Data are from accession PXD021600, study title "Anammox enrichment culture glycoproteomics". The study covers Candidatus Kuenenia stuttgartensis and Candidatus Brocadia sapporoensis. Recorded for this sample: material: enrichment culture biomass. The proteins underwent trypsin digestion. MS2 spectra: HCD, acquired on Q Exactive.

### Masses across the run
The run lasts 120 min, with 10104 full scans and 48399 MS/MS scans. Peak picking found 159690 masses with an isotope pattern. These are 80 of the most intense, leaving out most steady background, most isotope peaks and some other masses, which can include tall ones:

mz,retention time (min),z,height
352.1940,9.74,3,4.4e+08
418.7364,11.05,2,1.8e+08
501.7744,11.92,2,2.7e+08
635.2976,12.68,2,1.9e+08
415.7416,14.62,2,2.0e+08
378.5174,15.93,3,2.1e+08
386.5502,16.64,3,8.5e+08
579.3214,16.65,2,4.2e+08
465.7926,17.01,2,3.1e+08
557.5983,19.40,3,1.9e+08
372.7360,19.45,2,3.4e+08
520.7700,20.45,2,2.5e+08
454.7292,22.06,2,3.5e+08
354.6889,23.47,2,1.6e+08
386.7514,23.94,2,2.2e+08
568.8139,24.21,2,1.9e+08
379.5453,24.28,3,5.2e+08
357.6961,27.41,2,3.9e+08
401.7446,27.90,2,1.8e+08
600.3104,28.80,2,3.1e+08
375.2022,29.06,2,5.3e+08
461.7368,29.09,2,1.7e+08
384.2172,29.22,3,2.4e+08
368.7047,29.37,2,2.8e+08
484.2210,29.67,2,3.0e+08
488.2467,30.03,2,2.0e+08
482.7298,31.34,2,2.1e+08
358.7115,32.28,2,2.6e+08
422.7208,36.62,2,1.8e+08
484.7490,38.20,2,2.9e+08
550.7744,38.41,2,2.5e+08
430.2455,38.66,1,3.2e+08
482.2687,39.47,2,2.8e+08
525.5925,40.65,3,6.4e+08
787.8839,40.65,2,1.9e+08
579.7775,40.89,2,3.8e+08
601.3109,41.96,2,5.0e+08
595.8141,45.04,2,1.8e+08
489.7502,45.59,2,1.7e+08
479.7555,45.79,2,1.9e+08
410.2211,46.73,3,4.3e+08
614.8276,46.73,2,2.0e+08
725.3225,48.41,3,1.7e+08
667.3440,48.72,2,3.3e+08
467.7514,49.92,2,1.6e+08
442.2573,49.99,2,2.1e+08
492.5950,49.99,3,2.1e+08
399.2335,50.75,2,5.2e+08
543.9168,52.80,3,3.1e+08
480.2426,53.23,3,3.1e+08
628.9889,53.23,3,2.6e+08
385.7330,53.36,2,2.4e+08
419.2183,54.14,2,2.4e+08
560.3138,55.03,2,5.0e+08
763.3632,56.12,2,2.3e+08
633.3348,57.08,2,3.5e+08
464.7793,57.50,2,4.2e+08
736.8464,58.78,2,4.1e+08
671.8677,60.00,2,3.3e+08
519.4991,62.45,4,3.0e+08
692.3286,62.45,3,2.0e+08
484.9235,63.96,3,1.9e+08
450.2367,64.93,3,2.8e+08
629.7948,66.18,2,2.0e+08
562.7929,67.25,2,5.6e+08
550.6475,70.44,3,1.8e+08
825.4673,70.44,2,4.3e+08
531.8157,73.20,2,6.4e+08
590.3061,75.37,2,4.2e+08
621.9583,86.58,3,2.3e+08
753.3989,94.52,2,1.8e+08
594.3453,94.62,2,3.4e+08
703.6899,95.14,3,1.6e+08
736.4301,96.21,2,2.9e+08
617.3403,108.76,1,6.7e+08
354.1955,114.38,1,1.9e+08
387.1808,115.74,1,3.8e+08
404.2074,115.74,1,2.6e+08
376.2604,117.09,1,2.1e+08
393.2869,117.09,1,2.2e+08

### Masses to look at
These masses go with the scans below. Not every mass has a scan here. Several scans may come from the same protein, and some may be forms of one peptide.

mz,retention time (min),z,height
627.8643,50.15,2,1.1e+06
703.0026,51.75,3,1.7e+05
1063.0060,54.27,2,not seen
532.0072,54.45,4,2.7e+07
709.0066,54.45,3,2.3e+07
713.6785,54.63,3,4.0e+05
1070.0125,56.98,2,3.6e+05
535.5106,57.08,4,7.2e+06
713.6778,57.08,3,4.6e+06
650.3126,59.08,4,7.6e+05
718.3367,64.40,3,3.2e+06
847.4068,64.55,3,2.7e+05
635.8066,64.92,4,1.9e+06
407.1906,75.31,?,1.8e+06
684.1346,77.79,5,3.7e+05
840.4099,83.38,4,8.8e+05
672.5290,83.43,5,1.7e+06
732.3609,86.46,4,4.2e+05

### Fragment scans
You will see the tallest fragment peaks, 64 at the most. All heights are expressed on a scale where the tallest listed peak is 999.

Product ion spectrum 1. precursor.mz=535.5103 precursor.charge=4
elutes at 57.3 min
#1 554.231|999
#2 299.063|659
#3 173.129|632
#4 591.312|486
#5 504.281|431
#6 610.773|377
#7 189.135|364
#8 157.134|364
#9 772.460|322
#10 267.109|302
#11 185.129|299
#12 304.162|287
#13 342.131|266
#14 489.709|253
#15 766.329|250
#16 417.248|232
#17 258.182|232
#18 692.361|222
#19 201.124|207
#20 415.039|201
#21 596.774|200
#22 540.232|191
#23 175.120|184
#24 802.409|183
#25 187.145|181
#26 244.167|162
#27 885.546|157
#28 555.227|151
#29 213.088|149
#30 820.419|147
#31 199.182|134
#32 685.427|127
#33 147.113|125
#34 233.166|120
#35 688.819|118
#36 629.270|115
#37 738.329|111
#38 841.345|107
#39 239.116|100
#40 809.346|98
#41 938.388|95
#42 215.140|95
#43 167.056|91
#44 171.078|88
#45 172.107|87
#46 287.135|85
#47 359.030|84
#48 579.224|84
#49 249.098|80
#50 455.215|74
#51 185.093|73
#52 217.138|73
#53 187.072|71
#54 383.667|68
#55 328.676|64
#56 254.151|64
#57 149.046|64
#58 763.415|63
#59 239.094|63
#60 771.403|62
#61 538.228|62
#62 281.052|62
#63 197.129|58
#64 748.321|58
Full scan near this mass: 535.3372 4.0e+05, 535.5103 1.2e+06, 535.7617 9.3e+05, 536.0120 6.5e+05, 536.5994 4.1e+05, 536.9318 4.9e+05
Peak identities:
189.14 → y1 +R(me)
304.16 → y2 +D
417.25 → y3 +L
504.28 → y4 +S
591.31 → y5 +S
692.36 → y6 +T
820.42 → y8 +GA
267.11 → b2 +HE
629.27 → b6
766.33 → b7 +H
383.67 → b7(2+)
489.71 → b9(2+) +PD
554.23 → b10(2+) +E
610.77 → b11(2+) +I
688.82 → b13(2+) +VG
172.11 → y1-17
287.14 → y2-17
802.41 → y8-18
249.10 → b2-18
748.32 → b7-18
239.12 → a2
173.13 → int(SL-28)
185.09 → int(PD-28)
187.07 → int(EG)
201.12 → int(SL)
213.09 → int(PD)
342.13 → int(PDE)
455.22 → int(PDEI)
ID: HEGFTGHPDEIVGATSSLDR(me)
P(correct): 50%
Alternative assignments: HEGFTGHPDEIVGATSSLD(me)R, 40%
From: Hydrazine synthase subunit gamma (kuste2860, Q1Q0T3, Kuenenia stuttgartiensis)

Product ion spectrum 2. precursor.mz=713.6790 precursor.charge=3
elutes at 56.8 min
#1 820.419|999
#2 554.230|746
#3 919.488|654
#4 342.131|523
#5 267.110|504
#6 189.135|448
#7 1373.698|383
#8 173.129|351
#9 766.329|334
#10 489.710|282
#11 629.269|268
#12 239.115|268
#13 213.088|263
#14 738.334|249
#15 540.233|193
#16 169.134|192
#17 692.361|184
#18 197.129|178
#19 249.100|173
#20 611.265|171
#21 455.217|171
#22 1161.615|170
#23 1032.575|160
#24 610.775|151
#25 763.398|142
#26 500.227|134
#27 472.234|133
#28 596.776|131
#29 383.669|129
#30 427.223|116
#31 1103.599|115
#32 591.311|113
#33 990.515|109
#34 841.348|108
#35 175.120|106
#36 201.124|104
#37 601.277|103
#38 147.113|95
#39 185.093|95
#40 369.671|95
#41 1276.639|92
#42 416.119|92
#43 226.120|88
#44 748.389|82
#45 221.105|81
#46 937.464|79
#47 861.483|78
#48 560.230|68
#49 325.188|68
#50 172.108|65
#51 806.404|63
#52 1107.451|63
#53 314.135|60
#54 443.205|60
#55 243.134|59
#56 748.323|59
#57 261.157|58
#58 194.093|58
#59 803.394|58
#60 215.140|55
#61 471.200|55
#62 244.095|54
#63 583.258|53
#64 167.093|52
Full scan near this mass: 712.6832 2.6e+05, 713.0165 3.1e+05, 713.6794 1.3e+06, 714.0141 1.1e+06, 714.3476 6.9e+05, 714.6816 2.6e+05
Peak identities:
189.14 → y1 +R(me)
591.31 → y5
692.36 → y6 +T
763.40 → y7 +A
820.42 → y8 +G
919.49 → y9 +V
1032.58 → y10 +I
1161.62 → y11 +E
1276.64 → y12 +D
1373.70 → y13 +P
267.11 → b2 +HE
471.20 → b4 +GF
629.27 → b6 +TG
766.33 → b7 +H
383.67 → b7(2+)
489.71 → b9(2+) +PD
1107.45 → b10 +E
554.23 → b10(2+)
610.78 → b11(2+) +I
172.11 → y1-17
803.39 → y8-17
249.10 → b2-18
611.27 → b6-18
748.32 → b7-18
239.12 → a2
443.21 → a4
601.28 → a6
738.33 → a7
173.13 → int(SL-28)
185.09 → int(PD-28)
201.12 → int(SL)
213.09 → int(PD)
215.14 → int(EI-28)
243.13 → int(EI)
342.13 → int(PDE)
455.22 → int(PDEI)
ID: HEGFTGHPDEIVGATSSLDR(me)
P(correct): 85%
Alternative assignments: HEGFTGHPDEIVGATSSLD(me)R, 5%
From: Hydrazine synthase subunit gamma (kuste2860, Q1Q0T3, Kuenenia stuttgartiensis)

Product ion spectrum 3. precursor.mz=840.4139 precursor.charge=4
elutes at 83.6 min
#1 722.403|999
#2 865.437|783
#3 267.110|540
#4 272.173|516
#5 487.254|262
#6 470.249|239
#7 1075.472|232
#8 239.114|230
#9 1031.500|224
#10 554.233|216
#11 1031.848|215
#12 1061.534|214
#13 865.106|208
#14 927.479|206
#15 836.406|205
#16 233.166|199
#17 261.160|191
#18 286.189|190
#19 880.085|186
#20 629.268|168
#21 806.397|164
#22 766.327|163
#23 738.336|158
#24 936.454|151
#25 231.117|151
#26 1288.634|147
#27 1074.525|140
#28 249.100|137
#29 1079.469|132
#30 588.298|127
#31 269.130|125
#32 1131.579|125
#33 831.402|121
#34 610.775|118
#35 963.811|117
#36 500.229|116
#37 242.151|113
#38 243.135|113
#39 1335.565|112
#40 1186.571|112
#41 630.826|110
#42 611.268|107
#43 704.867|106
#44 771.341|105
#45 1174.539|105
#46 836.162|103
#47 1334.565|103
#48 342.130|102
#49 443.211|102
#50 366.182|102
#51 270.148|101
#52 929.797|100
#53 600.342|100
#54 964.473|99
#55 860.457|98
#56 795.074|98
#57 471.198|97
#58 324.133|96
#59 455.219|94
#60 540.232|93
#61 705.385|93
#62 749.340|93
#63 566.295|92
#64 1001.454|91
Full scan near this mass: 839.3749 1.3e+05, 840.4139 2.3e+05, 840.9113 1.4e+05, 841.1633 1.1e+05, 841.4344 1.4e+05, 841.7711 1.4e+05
Against scan 2, the neutral mass is about 1219.61 Da heavier. Recurring here: scan 2's b2, b4, b6, b7, b10(2+) and b11(2+).
Peak identities:
722.40 → y6
704.87 → y12(2+)
470.25 → y12(3+)
865.11 → y24(3+)
929.80 → y26(3+) +GH
1031.50 → y29(3+) +GFT
1074.53 → y30(3+) +E
267.11 → b2 +HE
324.13 → b3 +G
471.20 → b4 +F
629.27 → b6 +TG
766.33 → b7 +H
554.23 → b10(2+) +PDE
610.78 → b11(2+) +I
705.39 → y6-17
1061.53 → y20-17(2+)
1288.63 → y24-17(2+)
249.10 → b2-18
611.27 → b6-18
1174.54 → b23-18(2+)
239.11 → a2
738.34 → a7
836.16 → prec-17(4+)
243.14 → int(EI)
342.13 → int(PDE)
455.22 → int(PDEI)
836.41 → prec-17(4+) M+1
ID: HEGFTGHPDEIVGATSSLDRVCGRDPGFVFR
P(correct): 90%
From: Hydrazine synthase subunit gamma (kuste2860, Q1Q0T3, Kuenenia stuttgartiensis)

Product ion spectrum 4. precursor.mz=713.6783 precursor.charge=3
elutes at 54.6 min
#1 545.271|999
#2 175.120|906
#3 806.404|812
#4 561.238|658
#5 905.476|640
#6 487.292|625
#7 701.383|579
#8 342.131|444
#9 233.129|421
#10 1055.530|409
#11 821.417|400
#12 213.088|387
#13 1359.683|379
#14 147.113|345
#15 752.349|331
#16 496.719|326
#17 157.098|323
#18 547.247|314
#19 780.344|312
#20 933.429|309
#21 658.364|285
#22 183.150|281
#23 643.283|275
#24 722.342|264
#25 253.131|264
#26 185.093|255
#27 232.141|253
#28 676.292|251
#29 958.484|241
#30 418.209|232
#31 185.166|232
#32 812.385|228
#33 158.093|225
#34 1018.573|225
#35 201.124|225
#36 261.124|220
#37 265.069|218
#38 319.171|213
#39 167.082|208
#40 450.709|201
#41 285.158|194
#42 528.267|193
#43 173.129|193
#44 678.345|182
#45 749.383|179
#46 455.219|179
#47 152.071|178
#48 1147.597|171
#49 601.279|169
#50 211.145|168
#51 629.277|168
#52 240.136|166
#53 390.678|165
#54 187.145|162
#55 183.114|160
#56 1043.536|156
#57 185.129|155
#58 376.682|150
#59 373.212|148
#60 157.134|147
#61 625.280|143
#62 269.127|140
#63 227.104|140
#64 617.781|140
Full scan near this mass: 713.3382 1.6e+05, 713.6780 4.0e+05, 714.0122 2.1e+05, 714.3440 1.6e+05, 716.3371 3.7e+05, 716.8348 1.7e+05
Peak identities:
175.12 → y1 +R
678.35 → y6
749.38 → y7 +A
806.40 → y8 +G
905.48 → y9 +V
1018.57 → y10 +I
1147.60 → y11 +E
1359.68 → y13 +PD
643.28 → b6
780.34 → b7 +H
390.68 → b7(2+)
496.72 → b9(2+) +PD
561.24 → b10(2+) +E
617.78 → b11(2+) +I
158.09 → y1-17
625.28 → b6-18
722.34 → b14-18(2+)
253.13 → a2
752.35 → a7
342.13 → int(PDE)
455.22 → int(PDEI)
ID: HE(me)GFTGHPDEIVGATSSLDR
P(correct): 35%
From: Hydrazine synthase subunit gamma (kuste2860, Q1Q0T3, Kuenenia stuttgartiensis), if the peptide is right

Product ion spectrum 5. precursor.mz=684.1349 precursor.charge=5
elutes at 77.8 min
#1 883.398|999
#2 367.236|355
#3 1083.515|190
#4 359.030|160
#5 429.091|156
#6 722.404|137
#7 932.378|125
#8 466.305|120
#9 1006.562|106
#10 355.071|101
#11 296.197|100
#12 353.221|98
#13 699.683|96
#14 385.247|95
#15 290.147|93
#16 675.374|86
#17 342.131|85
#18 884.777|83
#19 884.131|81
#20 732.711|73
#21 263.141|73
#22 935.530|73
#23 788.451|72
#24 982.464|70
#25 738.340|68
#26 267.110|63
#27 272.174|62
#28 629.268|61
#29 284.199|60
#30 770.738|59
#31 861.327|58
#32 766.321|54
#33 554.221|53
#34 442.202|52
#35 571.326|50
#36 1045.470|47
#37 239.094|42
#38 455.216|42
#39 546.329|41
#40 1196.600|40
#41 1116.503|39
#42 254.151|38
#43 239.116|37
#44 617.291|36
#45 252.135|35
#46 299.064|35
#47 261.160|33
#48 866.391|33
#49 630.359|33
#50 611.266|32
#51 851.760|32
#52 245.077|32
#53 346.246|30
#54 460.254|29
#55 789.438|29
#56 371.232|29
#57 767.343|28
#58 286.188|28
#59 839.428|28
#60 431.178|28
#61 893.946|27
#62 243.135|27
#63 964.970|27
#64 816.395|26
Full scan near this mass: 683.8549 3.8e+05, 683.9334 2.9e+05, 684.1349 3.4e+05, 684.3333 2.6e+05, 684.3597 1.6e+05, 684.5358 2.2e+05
Peak identities:
722.40 → y6
699.68 → y19(3+)
732.71 → y20(3+) +V
851.76 → y23(3+) +DEI
982.46 → y27(3+)
267.11 → b2 +HE
629.27 → b6
766.32 → b7 +H
554.22 → b10(2+) +PDE
611.27 → b6-18
1045.47 → b20-17(2+)
239.12 → a2
ID: HEGFTGHPDEIVGATSSLDRVC(cam)GRDPGFVFR with an M+1 precursor
P(correct): 85%
From: Hydrazine synthase subunit gamma (kuste2860, Q1Q0T3, Kuenenia stuttgartiensis)

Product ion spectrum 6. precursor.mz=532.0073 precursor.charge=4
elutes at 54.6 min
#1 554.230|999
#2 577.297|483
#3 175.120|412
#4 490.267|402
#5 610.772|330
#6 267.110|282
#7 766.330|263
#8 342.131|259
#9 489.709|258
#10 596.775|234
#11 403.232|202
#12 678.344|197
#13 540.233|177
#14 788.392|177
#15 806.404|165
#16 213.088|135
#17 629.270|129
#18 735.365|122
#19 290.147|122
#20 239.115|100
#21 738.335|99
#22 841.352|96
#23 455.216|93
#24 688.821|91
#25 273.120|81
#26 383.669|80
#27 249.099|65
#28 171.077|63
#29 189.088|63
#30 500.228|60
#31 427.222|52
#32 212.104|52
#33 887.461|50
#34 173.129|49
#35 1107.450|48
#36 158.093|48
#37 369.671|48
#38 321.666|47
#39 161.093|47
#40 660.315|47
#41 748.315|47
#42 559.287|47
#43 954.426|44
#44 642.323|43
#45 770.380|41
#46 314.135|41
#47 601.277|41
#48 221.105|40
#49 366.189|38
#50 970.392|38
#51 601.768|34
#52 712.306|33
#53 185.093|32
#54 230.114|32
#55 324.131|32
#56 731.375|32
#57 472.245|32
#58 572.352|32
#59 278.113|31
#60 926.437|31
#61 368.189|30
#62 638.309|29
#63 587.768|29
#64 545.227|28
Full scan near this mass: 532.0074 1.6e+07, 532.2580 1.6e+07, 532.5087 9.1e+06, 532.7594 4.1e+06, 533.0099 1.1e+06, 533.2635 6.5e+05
Against scan 2, this peptide measures about 14.02 Da lighter. Shared peaks include that scan's b2, b6, b7, b7(2+), b9(2+), b10, b10(2+) and b11(2+). Shifted by that mass: scan 2's y1 to 175.12, y5 to 577.30, y6 to 678.34, y8 to 806.40.
Peak identities:
175.12 → y1 +R
290.15 → y2 +D
403.23 → y3 +L
490.27 → y4 +S
577.30 → y5 +S
678.34 → y6 +T
806.40 → y8 +GA
267.11 → b2 +HE
324.13 → b3 +G
629.27 → b6 +FTG
766.33 → b7 +H
383.67 → b7(2+)
489.71 → b9(2+) +PD
1107.45 → b10 +E
554.23 → b10(2+)
610.77 → b11(2+) +I
688.82 → b13(2+) +VG
158.09 → y1-17
273.12 → y2-17
559.29 → y5-18
731.38 → y7-18
366.19 → y7-18(2+)
788.39 → y8-18
887.46 → y9-18
249.10 → b2-18
748.32 → b7-18
545.23 → b10-18(2+)
601.77 → b11-18(2+)
239.12 → a2
601.28 → a6
738.34 → a7
161.09 → int(TS-28)
171.08 → int(TS-18)
185.09 → int(PD-28)
189.09 → int(TS)
212.10 → int(GAT-18)
213.09 → int(PD)
230.11 → int(GAT)
342.13 → int(PDE)
455.22 → int(PDEI)
ID: HEGFTGHPDEIVGATSSLDR
P(correct): 99%
From: Hydrazine synthase subunit gamma (kuste2860, Q1Q0T3, Kuenenia stuttgartiensis)

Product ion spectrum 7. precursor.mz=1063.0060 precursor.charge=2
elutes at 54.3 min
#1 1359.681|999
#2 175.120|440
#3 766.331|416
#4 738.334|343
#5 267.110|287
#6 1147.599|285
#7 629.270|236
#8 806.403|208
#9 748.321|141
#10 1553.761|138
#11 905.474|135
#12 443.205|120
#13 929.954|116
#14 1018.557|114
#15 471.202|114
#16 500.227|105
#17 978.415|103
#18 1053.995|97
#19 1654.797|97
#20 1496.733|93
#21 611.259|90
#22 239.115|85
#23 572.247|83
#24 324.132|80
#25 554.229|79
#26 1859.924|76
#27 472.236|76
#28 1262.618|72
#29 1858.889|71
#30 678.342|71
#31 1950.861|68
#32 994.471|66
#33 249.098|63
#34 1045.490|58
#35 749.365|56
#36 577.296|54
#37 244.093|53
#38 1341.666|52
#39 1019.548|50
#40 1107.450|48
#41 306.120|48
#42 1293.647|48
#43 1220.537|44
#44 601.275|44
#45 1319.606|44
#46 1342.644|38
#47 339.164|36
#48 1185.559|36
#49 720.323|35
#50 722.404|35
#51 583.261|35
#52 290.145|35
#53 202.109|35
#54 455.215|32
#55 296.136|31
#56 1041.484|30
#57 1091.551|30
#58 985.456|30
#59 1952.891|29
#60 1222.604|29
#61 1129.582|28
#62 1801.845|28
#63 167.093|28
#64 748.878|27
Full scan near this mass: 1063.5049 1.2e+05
Same neutral mass as scan 6, at another charge and at about the same time. Recurring here: scan 6's b7, b10, b10(2+), y1, y2, y5, y6 and y8.
Peak identities:
175.12 → y1 +R
290.15 → y2 +D
577.30 → y5 +SSL
678.34 → y6 +T
806.40 → y8 +GA
905.47 → y9 +V
1018.56 → y10 +I
1147.60 → y11 +E
1262.62 → y12 +D
1359.68 → y13 +P
1496.73 → y14 +H
748.88 → y14(2+)
1553.76 → y15 +G
1654.80 → y16 +T
1858.89 → y18 +GF
929.95 → y18(2+)
994.47 → y19(2+) +E
267.11 → b2 +HE
324.13 → b3 +G
471.20 → b4 +F
572.25 → b5 +T
629.27 → b6 +G
766.33 → b7 +H
978.42 → b9 +PD
1107.45 → b10 +E
554.23 → b10(2+)
1220.54 → b11 +I
1319.61 → b12 +V
1950.86 → b19
1129.58 → y11-18
1341.67 → y13-18
1342.64 → y13-17
985.46 → y19-18(2+)
249.10 → b2-18
306.12 → b3-18
611.26 → b6-18
748.32 → b7-18
239.12 → a2
296.14 → a3
443.21 → a4
601.28 → a6
738.33 → a7
1054.00 → prec-18(2+)
455.22 → int(PDEI)
ID: HEGFTGHPDEIVGATSSLDR
P(correct): 99%
From: Hydrazine synthase subunit gamma (kuste2860, Q1Q0T3, Kuenenia stuttgartiensis)

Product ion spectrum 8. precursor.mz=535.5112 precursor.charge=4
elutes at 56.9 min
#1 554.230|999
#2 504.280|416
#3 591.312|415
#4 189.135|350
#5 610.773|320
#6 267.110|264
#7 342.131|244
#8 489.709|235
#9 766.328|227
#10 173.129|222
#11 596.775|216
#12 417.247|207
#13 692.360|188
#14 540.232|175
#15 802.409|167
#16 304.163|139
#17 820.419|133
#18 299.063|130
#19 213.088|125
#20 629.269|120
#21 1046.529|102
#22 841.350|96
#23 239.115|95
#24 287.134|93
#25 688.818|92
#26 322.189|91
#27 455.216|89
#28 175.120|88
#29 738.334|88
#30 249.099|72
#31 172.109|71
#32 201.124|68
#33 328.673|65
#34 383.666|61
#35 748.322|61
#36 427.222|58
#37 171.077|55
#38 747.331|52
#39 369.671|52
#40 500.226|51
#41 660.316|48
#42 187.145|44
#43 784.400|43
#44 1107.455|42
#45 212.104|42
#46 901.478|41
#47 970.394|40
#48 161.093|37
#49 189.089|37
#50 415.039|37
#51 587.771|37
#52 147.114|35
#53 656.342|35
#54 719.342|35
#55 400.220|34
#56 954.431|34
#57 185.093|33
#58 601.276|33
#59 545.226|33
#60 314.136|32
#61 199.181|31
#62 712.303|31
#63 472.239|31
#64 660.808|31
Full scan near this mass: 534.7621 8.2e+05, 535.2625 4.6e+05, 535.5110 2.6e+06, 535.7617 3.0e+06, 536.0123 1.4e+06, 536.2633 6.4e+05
The same neutral mass as scan 2, at another charge and at about the same time. The peaks in common include that scan's b9(2+), b10, b10(2+), b11(2+), y1, y5, y6 and y8.
Peak identities:
189.14 → y1 +R(me)
304.16 → y2 +D
417.25 → y3 +L
504.28 → y4 +S
591.31 → y5 +S
692.36 → y6 +T
820.42 → y8 +GA
267.11 → b2 +HE
629.27 → b6
766.33 → b7 +H
383.67 → b7(2+)
489.71 → b9(2+) +PD
1107.46 → b10 +E
554.23 → b10(2+)
610.77 → b11(2+) +I
688.82 → b13(2+) +VG
172.11 → y1-17
287.13 → y2-17
400.22 → y3-17
802.41 → y8-18
901.48 → y9-18
249.10 → b2-18
748.32 → b7-18
545.23 → b10-18(2+)
239.12 → a2
601.28 → a6
738.33 → a7
161.09 → int(TS-28)
171.08 → int(TS-18)
173.13 → int(SL-28)
185.09 → int(PD-28)
189.09 → int(TS)
201.12 → int(SL)
213.09 → int(PD)
342.13 → int(PDE)
455.22 → int(PDEI)
ID: HEGFTGHPDEIVGATSSLDR(me)
P(correct): 60%
Alternative assignments: HEGFTGHPDEIVGATSSLD(me)R, 25%
From: Hydrazine synthase subunit gamma (kuste2860, Q1Q0T3, Kuenenia stuttgartiensis)

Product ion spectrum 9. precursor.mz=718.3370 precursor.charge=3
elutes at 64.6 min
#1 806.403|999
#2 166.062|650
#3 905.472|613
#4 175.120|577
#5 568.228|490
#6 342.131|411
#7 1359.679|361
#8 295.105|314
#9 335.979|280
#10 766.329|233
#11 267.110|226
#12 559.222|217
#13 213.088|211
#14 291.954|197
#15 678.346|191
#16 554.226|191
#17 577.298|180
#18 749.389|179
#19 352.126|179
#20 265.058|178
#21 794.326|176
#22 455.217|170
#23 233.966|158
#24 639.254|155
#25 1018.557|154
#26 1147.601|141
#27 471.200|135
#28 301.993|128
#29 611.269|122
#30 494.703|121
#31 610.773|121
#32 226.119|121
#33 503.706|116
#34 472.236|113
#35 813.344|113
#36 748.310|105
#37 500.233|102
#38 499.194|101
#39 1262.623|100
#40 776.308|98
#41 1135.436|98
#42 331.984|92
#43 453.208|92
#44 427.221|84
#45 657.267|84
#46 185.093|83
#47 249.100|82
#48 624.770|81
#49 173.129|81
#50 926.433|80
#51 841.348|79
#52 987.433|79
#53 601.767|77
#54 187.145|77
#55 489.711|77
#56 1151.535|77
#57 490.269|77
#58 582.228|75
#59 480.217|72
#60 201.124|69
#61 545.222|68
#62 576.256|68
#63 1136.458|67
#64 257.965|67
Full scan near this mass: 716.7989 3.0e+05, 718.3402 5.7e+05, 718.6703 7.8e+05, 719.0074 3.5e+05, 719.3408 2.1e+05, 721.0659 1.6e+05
Compared with scan 6, this peptide measures about 27.99 Da heavier. Recurring here: scan 6's y1, y4, y5, y6 and y8. Moved by the same mass, divided by the ion's charge: that scan's b2 to 295.11, b3 to 352.13, b6 to 657.27, b7 to 794.33, b9(2+) to 503.71.
Peak identities:
175.12 → y1 +R
490.27 → y4 +SLD
577.30 → y5 +S
678.35 → y6 +T
749.39 → y7 +A
806.40 → y8 +G
905.47 → y9 +V
1018.56 → y10 +I
1147.60 → y11 +E
1262.62 → y12 +D
1359.68 → y13 +P
166.06 → b1 +(fo)-H
295.11 → b2 +E
352.13 → b3 +G
499.19 → b4 +F
657.27 → b6 +TG
794.33 → b7 +H
503.71 → b9(2+) +PD
568.23 → b10(2+) +E
624.77 → b11(2+) +I
582.23 → b5-18
639.25 → b6-18
776.31 → b7-18
494.70 → b9-18(2+)
559.22 → b10-18(2+)
267.11 → a2
471.20 → a4
766.33 → a7
173.13 → int(SL-28)
185.09 → int(PD-28)
201.12 → int(SL)
213.09 → int(PD)
342.13 → int(PDE)
455.22 → int(PDEI)
ID: (fo)-HEGFTGHPDEIVGATSSLDR
P(correct): 90%
From: Hydrazine synthase subunit gamma (kuste2860, Q1Q0T3, Kuenenia stuttgartiensis)

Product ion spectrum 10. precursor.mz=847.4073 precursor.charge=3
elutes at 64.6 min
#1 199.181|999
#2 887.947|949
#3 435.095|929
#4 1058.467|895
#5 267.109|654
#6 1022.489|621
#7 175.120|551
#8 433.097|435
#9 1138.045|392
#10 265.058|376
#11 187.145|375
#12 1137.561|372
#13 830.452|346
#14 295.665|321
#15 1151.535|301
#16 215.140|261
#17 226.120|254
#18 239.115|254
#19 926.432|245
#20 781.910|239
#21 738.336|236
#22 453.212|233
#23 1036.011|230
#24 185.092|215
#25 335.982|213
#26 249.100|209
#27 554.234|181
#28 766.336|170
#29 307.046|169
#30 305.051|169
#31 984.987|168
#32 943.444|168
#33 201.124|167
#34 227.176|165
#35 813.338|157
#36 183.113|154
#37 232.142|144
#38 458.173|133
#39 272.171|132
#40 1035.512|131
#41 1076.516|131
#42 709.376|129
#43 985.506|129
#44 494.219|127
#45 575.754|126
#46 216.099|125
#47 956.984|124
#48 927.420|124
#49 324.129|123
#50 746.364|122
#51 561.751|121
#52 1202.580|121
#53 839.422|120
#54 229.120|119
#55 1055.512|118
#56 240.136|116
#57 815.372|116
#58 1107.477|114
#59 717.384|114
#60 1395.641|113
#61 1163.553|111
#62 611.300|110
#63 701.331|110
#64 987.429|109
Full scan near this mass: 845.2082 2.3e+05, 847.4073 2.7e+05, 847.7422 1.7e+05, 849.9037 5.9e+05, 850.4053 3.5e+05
Compared with scan 6, the neutral mass is about 415.20 Da heavier. The peaks in common include scan 6's b2, b3, b7, b10(2+) and y1.
Peak identities:
175.12 → y1 +R
232.14 → y2 +G
295.67 → y5(2+) +RVC
717.38 → y14(2+)
781.91 → y15(2+) +E
839.42 → y16(2+) +D
887.95 → y17(2+) +P
984.99 → y19(2+) +GH
1035.51 → y20(2+) +T
1137.56 → y22(2+) +GF
267.11 → b2 +HE
324.13 → b3 +G
766.34 → b7
554.23 → b10(2+) +PDE
1076.52 → y10-17
249.10 → b2-18
239.12 → a2
738.34 → a7
1036.01 → y20(2+) M+1
ID: HEGFTGHPDEIVGATSSLDRVCGR
P(correct): 99%
From: Hydrazine synthase subunit gamma (kuste2860, Q1Q0T3, Kuenenia stuttgartiensis)

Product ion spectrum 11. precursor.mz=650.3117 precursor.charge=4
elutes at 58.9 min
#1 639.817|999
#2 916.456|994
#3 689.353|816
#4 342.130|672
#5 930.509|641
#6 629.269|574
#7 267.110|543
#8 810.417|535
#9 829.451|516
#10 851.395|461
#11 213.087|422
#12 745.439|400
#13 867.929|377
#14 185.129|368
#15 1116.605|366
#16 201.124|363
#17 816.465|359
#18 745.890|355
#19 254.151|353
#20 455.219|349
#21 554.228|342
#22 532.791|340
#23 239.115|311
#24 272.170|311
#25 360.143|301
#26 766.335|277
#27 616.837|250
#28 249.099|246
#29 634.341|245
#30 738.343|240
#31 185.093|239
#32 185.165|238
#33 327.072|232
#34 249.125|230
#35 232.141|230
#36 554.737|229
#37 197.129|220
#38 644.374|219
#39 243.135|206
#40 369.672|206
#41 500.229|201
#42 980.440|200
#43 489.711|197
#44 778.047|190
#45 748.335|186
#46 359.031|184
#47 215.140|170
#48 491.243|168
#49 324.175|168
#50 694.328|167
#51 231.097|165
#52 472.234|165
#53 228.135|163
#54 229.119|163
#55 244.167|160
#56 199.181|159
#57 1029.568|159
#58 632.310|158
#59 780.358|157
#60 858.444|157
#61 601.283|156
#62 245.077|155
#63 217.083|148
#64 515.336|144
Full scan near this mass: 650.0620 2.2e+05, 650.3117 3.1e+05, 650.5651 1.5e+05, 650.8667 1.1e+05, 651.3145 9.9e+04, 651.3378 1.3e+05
Peak identities:
232.14 → y2 +GR
491.24 → y4 +VC(cam)
324.18 → y5(2+) +R
639.82 → y12(2+)
689.35 → y13(2+) +V
745.89 → y14(2+) +I
810.42 → y15(2+) +E
867.93 → y16(2+) +D
916.46 → y17(2+) +P
267.11 → b2 +HE
629.27 → b6
766.34 → b7 +H
489.71 → b9(2+) +PD
554.23 → b10(2+) +E
249.10 → b2-18
239.12 → a2
228.14 → int(VGA)
342.13 → int(PDE)
455.22 → int(PDEI)
ID: HEGFTGHPDEIVGATSSLDRVC(cam)GR with an M+1 precursor
P(correct): 90%
From: Hydrazine synthase subunit gamma (kuste2860, Q1Q0T3, Kuenenia stuttgartiensis)

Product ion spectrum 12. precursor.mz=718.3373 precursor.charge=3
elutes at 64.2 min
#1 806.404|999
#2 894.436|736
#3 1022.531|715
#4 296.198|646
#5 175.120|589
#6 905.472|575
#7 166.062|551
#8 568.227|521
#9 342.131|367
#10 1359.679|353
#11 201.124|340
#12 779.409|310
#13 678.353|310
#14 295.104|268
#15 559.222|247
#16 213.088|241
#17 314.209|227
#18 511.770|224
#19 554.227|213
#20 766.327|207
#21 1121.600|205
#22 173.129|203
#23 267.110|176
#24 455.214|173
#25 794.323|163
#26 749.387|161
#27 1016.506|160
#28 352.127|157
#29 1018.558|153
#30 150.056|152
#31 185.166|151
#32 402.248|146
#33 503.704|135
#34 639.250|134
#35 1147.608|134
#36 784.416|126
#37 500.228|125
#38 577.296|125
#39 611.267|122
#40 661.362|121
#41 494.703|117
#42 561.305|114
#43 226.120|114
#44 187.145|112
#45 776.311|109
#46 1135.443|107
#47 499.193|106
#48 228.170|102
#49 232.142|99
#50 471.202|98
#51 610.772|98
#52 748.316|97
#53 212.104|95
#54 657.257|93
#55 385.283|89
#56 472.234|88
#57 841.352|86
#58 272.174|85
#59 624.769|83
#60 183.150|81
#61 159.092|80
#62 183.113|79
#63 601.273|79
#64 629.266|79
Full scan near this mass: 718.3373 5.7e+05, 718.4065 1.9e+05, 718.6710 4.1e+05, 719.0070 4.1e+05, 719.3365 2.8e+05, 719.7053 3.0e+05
Same precursor as scan 9 and at about the same time. Recurring here: that scan's y1, y5, y7, y8, y9, y10, y11 and y13.
Peak identities:
175.12 → y1 +R
577.30 → y5
749.39 → y7 +AT
806.40 → y8 +G
905.47 → y9 +V
1018.56 → y10 +I
1147.61 → y11 +E
1359.68 → y13 +PD
166.06 → b1 +(fo)-H
295.10 → b2 +E
352.13 → b3 +G
499.19 → b4 +F
794.32 → b7 +TGH
503.70 → b9(2+) +PD
1135.44 → b10 +E
568.23 → b10(2+)
624.77 → b11(2+) +I
639.25 → b6-18
776.31 → b7-18
494.70 → b9-18(2+)
559.22 → b10-18(2+)
267.11 → a2
471.20 → a4
766.33 → a7
173.13 → int(SL-28)
183.11 → int(SL-18)
201.12 → int(SL)
213.09 → int(PD)
342.13 → int(PDE)
455.21 → int(PDEI)
ID: (fo)-HEGFTGHPDEIVGATSSLDR
P(correct): 90%
From: Hydrazine synthase subunit gamma (kuste2860, Q1Q0T3, Kuenenia stuttgartiensis)

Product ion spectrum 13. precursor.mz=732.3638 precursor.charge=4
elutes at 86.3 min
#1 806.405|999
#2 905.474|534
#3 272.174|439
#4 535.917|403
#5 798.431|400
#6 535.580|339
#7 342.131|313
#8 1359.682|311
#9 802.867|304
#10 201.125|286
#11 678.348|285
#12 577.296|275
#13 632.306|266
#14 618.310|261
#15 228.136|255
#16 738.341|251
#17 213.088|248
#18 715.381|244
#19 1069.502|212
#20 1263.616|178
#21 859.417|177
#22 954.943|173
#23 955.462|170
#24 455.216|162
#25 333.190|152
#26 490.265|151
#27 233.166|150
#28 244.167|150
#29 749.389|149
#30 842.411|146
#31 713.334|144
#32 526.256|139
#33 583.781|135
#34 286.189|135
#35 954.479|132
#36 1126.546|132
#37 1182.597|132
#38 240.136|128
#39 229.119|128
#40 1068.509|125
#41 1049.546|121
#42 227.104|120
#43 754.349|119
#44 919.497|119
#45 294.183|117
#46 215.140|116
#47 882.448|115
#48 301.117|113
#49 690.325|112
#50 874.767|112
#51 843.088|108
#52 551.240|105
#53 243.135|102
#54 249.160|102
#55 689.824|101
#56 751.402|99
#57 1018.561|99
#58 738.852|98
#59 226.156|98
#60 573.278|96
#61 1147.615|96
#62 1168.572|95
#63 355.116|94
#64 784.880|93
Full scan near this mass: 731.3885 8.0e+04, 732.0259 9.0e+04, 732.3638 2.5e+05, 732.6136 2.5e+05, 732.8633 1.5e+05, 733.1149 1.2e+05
Peak identities:
490.27 → y4
577.30 → y5 +S
678.35 → y6 +T
749.39 → y7 +A
806.41 → y8 +G
905.47 → y9 +V
1018.56 → y10 +I
1147.62 → y11 +E
1359.68 → y13 +PD
842.41 → y23(3+)
874.77 → y24(3+) +P
954.94 → b16(2+)
526.26 → b8-17(2+)
228.14 → int(VGA)
342.13 → int(PDE)
455.22 → int(PDEI)
ID: (fo)-YLPPFRHEGFTGHPDEIVGATSSLDR
P(correct): 30%
From: Hydrazine synthase subunit gamma (kuste2860, Q1Q0T3, Kuenenia stuttgartiensis), if the peptide is right

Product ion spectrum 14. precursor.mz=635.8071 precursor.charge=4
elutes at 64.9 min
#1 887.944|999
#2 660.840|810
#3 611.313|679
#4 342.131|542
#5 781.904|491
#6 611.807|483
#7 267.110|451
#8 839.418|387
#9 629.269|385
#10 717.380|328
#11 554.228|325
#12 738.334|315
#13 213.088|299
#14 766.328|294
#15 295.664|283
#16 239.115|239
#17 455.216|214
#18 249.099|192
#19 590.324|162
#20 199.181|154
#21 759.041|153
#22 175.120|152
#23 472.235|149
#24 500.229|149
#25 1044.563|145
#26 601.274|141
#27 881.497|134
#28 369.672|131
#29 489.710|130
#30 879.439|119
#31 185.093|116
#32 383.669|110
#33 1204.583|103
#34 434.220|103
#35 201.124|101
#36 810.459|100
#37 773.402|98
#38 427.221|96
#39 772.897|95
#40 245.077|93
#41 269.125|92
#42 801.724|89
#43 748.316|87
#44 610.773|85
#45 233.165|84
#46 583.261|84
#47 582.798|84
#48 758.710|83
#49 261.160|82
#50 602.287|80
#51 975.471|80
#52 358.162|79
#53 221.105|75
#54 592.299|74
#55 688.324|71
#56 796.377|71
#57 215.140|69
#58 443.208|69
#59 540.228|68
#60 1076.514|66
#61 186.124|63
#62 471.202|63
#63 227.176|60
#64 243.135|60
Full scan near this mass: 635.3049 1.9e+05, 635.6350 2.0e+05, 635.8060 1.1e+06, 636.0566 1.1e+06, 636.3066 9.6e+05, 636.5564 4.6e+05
The same neutral mass as scan 10, in a different charge state and at about the same time. Shared peaks include that scan's b7, b10(2+), y1, y5(2+), y14(2+), y15(2+), y16(2+) and y17(2+).
Peak identities:
175.12 → y1 +R
434.22 → y4 +VCG
590.32 → y5 +R
295.66 → y5(2+)
582.80 → y11(2+)
611.31 → y12(2+) +G
660.84 → y13(2+) +V
717.38 → y14(2+) +I
781.90 → y15(2+) +E
839.42 → y16(2+) +D
887.94 → y17(2+) +P
592.30 → y17(3+)
758.71 → y22(3+)
801.72 → y23(3+) +E
267.11 → b2 +HE
471.20 → b4 +GF
629.27 → b6 +TG
766.33 → b7 +H
383.67 → b7(2+)
489.71 → b9(2+) +PD
554.23 → b10(2+) +E
610.77 → b11(2+) +I
688.32 → y6-17
975.47 → y9-17
1076.51 → y10-17
1204.58 → y12-17
772.90 → y15-18(2+)
879.44 → y17-17(2+)
249.10 → b2-18
748.32 → b7-18
239.12 → a2
443.21 → a4
601.27 → a6
738.33 → a7
185.09 → int(PD-28)
201.12 → int(SL)
213.09 → int(PD)
215.14 → int(EI-28)
243.14 → int(EI)
245.08 → int(DE)
342.13 → int(PDE)
358.16 → int(DEI)
455.22 → int(PDEI)
759.04 → y22(3+) M+1
773.40 → y15-18(2+) M+1
ID: HEGFTGHPDEIVGATSSLDRVCGR
P(correct): 99%
From: Hydrazine synthase subunit gamma (kuste2860, Q1Q0T3, Kuenenia stuttgartiensis)

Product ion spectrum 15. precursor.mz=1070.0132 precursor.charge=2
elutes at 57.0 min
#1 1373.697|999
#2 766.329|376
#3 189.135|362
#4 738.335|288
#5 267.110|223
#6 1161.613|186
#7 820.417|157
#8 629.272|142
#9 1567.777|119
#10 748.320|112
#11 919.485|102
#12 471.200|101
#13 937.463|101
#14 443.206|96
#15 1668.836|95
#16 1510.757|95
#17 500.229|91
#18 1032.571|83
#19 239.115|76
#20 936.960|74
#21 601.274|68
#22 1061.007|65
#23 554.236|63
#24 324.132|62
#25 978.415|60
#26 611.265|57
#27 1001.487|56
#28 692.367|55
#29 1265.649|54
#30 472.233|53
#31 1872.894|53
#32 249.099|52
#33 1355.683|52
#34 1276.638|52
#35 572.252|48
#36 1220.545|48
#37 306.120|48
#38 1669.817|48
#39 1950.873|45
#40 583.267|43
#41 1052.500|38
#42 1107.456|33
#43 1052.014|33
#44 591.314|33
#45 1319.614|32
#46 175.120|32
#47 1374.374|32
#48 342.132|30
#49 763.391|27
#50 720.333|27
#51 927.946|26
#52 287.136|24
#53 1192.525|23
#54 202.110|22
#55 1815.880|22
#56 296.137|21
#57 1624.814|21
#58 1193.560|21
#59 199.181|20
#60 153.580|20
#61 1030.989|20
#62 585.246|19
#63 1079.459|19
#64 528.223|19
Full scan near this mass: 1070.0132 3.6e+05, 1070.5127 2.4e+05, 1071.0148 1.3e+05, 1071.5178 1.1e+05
The same neutral mass as scan 2, at another charge and at about the same time. Shared peaks include scan 2's y6, y7, y8, y9, y10, y11, y12 and y13.
Peak identities:
189.14 → y1 +R(me)
591.31 → y5
692.37 → y6 +T
763.39 → y7 +A
820.42 → y8 +G
919.49 → y9 +V
1032.57 → y10 +I
1161.61 → y11 +E
1276.64 → y12 +D
1373.70 → y13 +P
1510.76 → y14 +H
1567.78 → y15 +G
1668.84 → y16 +T
1815.88 → y17 +F
1872.89 → y18 +G
936.96 → y18(2+)
1001.49 → y19(2+) +E
267.11 → b2 +HE
324.13 → b3 +G
471.20 → b4 +F
572.25 → b5 +T
629.27 → b6 +G
766.33 → b7 +H
978.42 → b9 +PD
1107.46 → b10 +E
554.24 → b10(2+)
1220.55 → b11 +I
1319.61 → b12 +V
1950.87 → b19
287.14 → y2-17
1355.68 → y13-18
927.95 → y18-18(2+)
249.10 → b2-18
306.12 → b3-18
611.27 → b6-18
748.32 → b7-18
239.12 → a2
296.14 → a3
443.21 → a4
601.27 → a6
738.34 → a7
1079.46 → a10
1061.01 → prec-18(2+)
342.13 → int(PDE)
937.46 → y18(2+) M+1
ID: HEGFTGHPDEIVGATSSLDR(me)
P(correct): 85%
From: Hydrazine synthase subunit gamma (kuste2860, Q1Q0T3, Kuenenia stuttgartiensis)

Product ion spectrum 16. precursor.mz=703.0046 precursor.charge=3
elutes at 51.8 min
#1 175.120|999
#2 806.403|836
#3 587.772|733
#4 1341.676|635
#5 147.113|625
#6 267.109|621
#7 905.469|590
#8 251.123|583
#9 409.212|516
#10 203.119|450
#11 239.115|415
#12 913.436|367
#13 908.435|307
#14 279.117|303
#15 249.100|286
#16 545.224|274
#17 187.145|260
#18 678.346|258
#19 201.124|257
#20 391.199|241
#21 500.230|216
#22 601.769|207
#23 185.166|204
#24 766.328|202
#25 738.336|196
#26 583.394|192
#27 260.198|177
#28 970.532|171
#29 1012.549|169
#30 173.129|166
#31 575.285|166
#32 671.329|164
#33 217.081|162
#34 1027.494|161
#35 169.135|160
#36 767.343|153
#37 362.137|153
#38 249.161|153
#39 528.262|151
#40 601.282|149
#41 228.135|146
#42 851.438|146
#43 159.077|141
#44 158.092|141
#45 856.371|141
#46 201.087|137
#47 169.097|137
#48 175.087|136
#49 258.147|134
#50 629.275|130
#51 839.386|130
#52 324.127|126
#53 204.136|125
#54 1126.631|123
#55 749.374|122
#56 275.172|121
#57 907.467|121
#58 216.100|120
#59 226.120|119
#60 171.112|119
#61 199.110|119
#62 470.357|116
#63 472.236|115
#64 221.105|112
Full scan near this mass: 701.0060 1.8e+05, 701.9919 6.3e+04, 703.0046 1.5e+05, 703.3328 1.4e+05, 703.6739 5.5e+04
Against scan 7, this peptide measures about 18.01 Da lighter. Shared peaks include that scan's b2, b3, b6, b7, y1, y6, y8 and y9. Shifted by that mass, divided by the ion's charge: that scan's b10(2+) to 545.22, y13 to 1341.68.
Peak identities:
175.12 → y1 +R
678.35 → y6
749.37 → y7 +A
806.40 → y8 +G
905.47 → y9 +V
1341.68 → y13
671.33 → y13(2+)
267.11 → b2 +HE
324.13 → b3 +G
629.28 → b6 +FTG
766.33 → b7 +H
545.22 → b10(2+) +PD(-h2o)E
601.77 → b11(2+) +I
158.09 → y1-17
249.10 → b2-18
239.12 → a2
738.34 → a7
228.14 → int(VGA)
ID: HEGFTGHPD(-h2o)EIVGATSSLDR
P(correct): 70%
Alternative assignments: HEGFTGHPDE(-h2o)IVGATSSLDR, 15%
From: Hydrazine synthase subunit gamma (kuste2860, Q1Q0T3, Kuenenia stuttgartiensis)

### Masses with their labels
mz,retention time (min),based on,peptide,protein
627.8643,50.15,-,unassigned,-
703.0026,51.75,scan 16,HEGFTGHPD(-h2o)EIVGATSSLDR (site uncertain),kuste2860
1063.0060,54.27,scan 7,HEGFTGHPDEIVGATSSLDR,kuste2860
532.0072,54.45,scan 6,HEGFTGHPDEIVGATSSLDR,kuste2860
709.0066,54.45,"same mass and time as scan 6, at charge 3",HEGFTGHPDEIVGATSSLDR,kuste2860
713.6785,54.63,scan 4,HE(me)GFTGHPDEIVGATSSLDR (only a guess),"kuste2860, if the peptide is right"
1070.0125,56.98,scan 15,HEGFTGHPDEIVGATSSLDR(me),kuste2860
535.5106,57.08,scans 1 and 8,HEGFTGHPDEIVGATSSLDR(me) (site uncertain),kuste2860
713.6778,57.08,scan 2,HEGFTGHPDEIVGATSSLDR(me) (site uncertain),kuste2860
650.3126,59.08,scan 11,HEGFTGHPDEIVGATSSLDRVC(cam)GR with an M+1 precursor,kuste2860
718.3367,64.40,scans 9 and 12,(fo)-HEGFTGHPDEIVGATSSLDR,kuste2860
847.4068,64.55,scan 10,HEGFTGHPDEIVGATSSLDRVCGR,kuste2860
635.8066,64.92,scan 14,HEGFTGHPDEIVGATSSLDRVCGR,kuste2860
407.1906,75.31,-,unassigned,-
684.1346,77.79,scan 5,HEGFTGHPDEIVGATSSLDRVC(cam)GRDPGFVFR with an M+1 precursor,kuste2860
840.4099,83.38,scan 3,HEGFTGHPDEIVGATSSLDRVCGRDPGFVFR,kuste2860
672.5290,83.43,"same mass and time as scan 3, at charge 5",HEGFTGHPDEIVGATSSLDRVCGRDPGFVFR,kuste2860
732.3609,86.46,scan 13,(fo)-YLPPFRHEGFTGHPDEIVGATSSLDR (only a guess),"kuste2860, if the peptide is right"

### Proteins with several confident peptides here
- Scans 1, 2, 3, 5, 6, 7, 8, 9, 10, 11, 12, 14, 15 and 16: 3 peptides of Hydrazine synthase subunit gamma (kuste2860, Q1Q0T3, Kuenenia stuttgartiensis). These scans cover residues 144-174 of its 353 residues. Scans 4 and 13 may belong here too.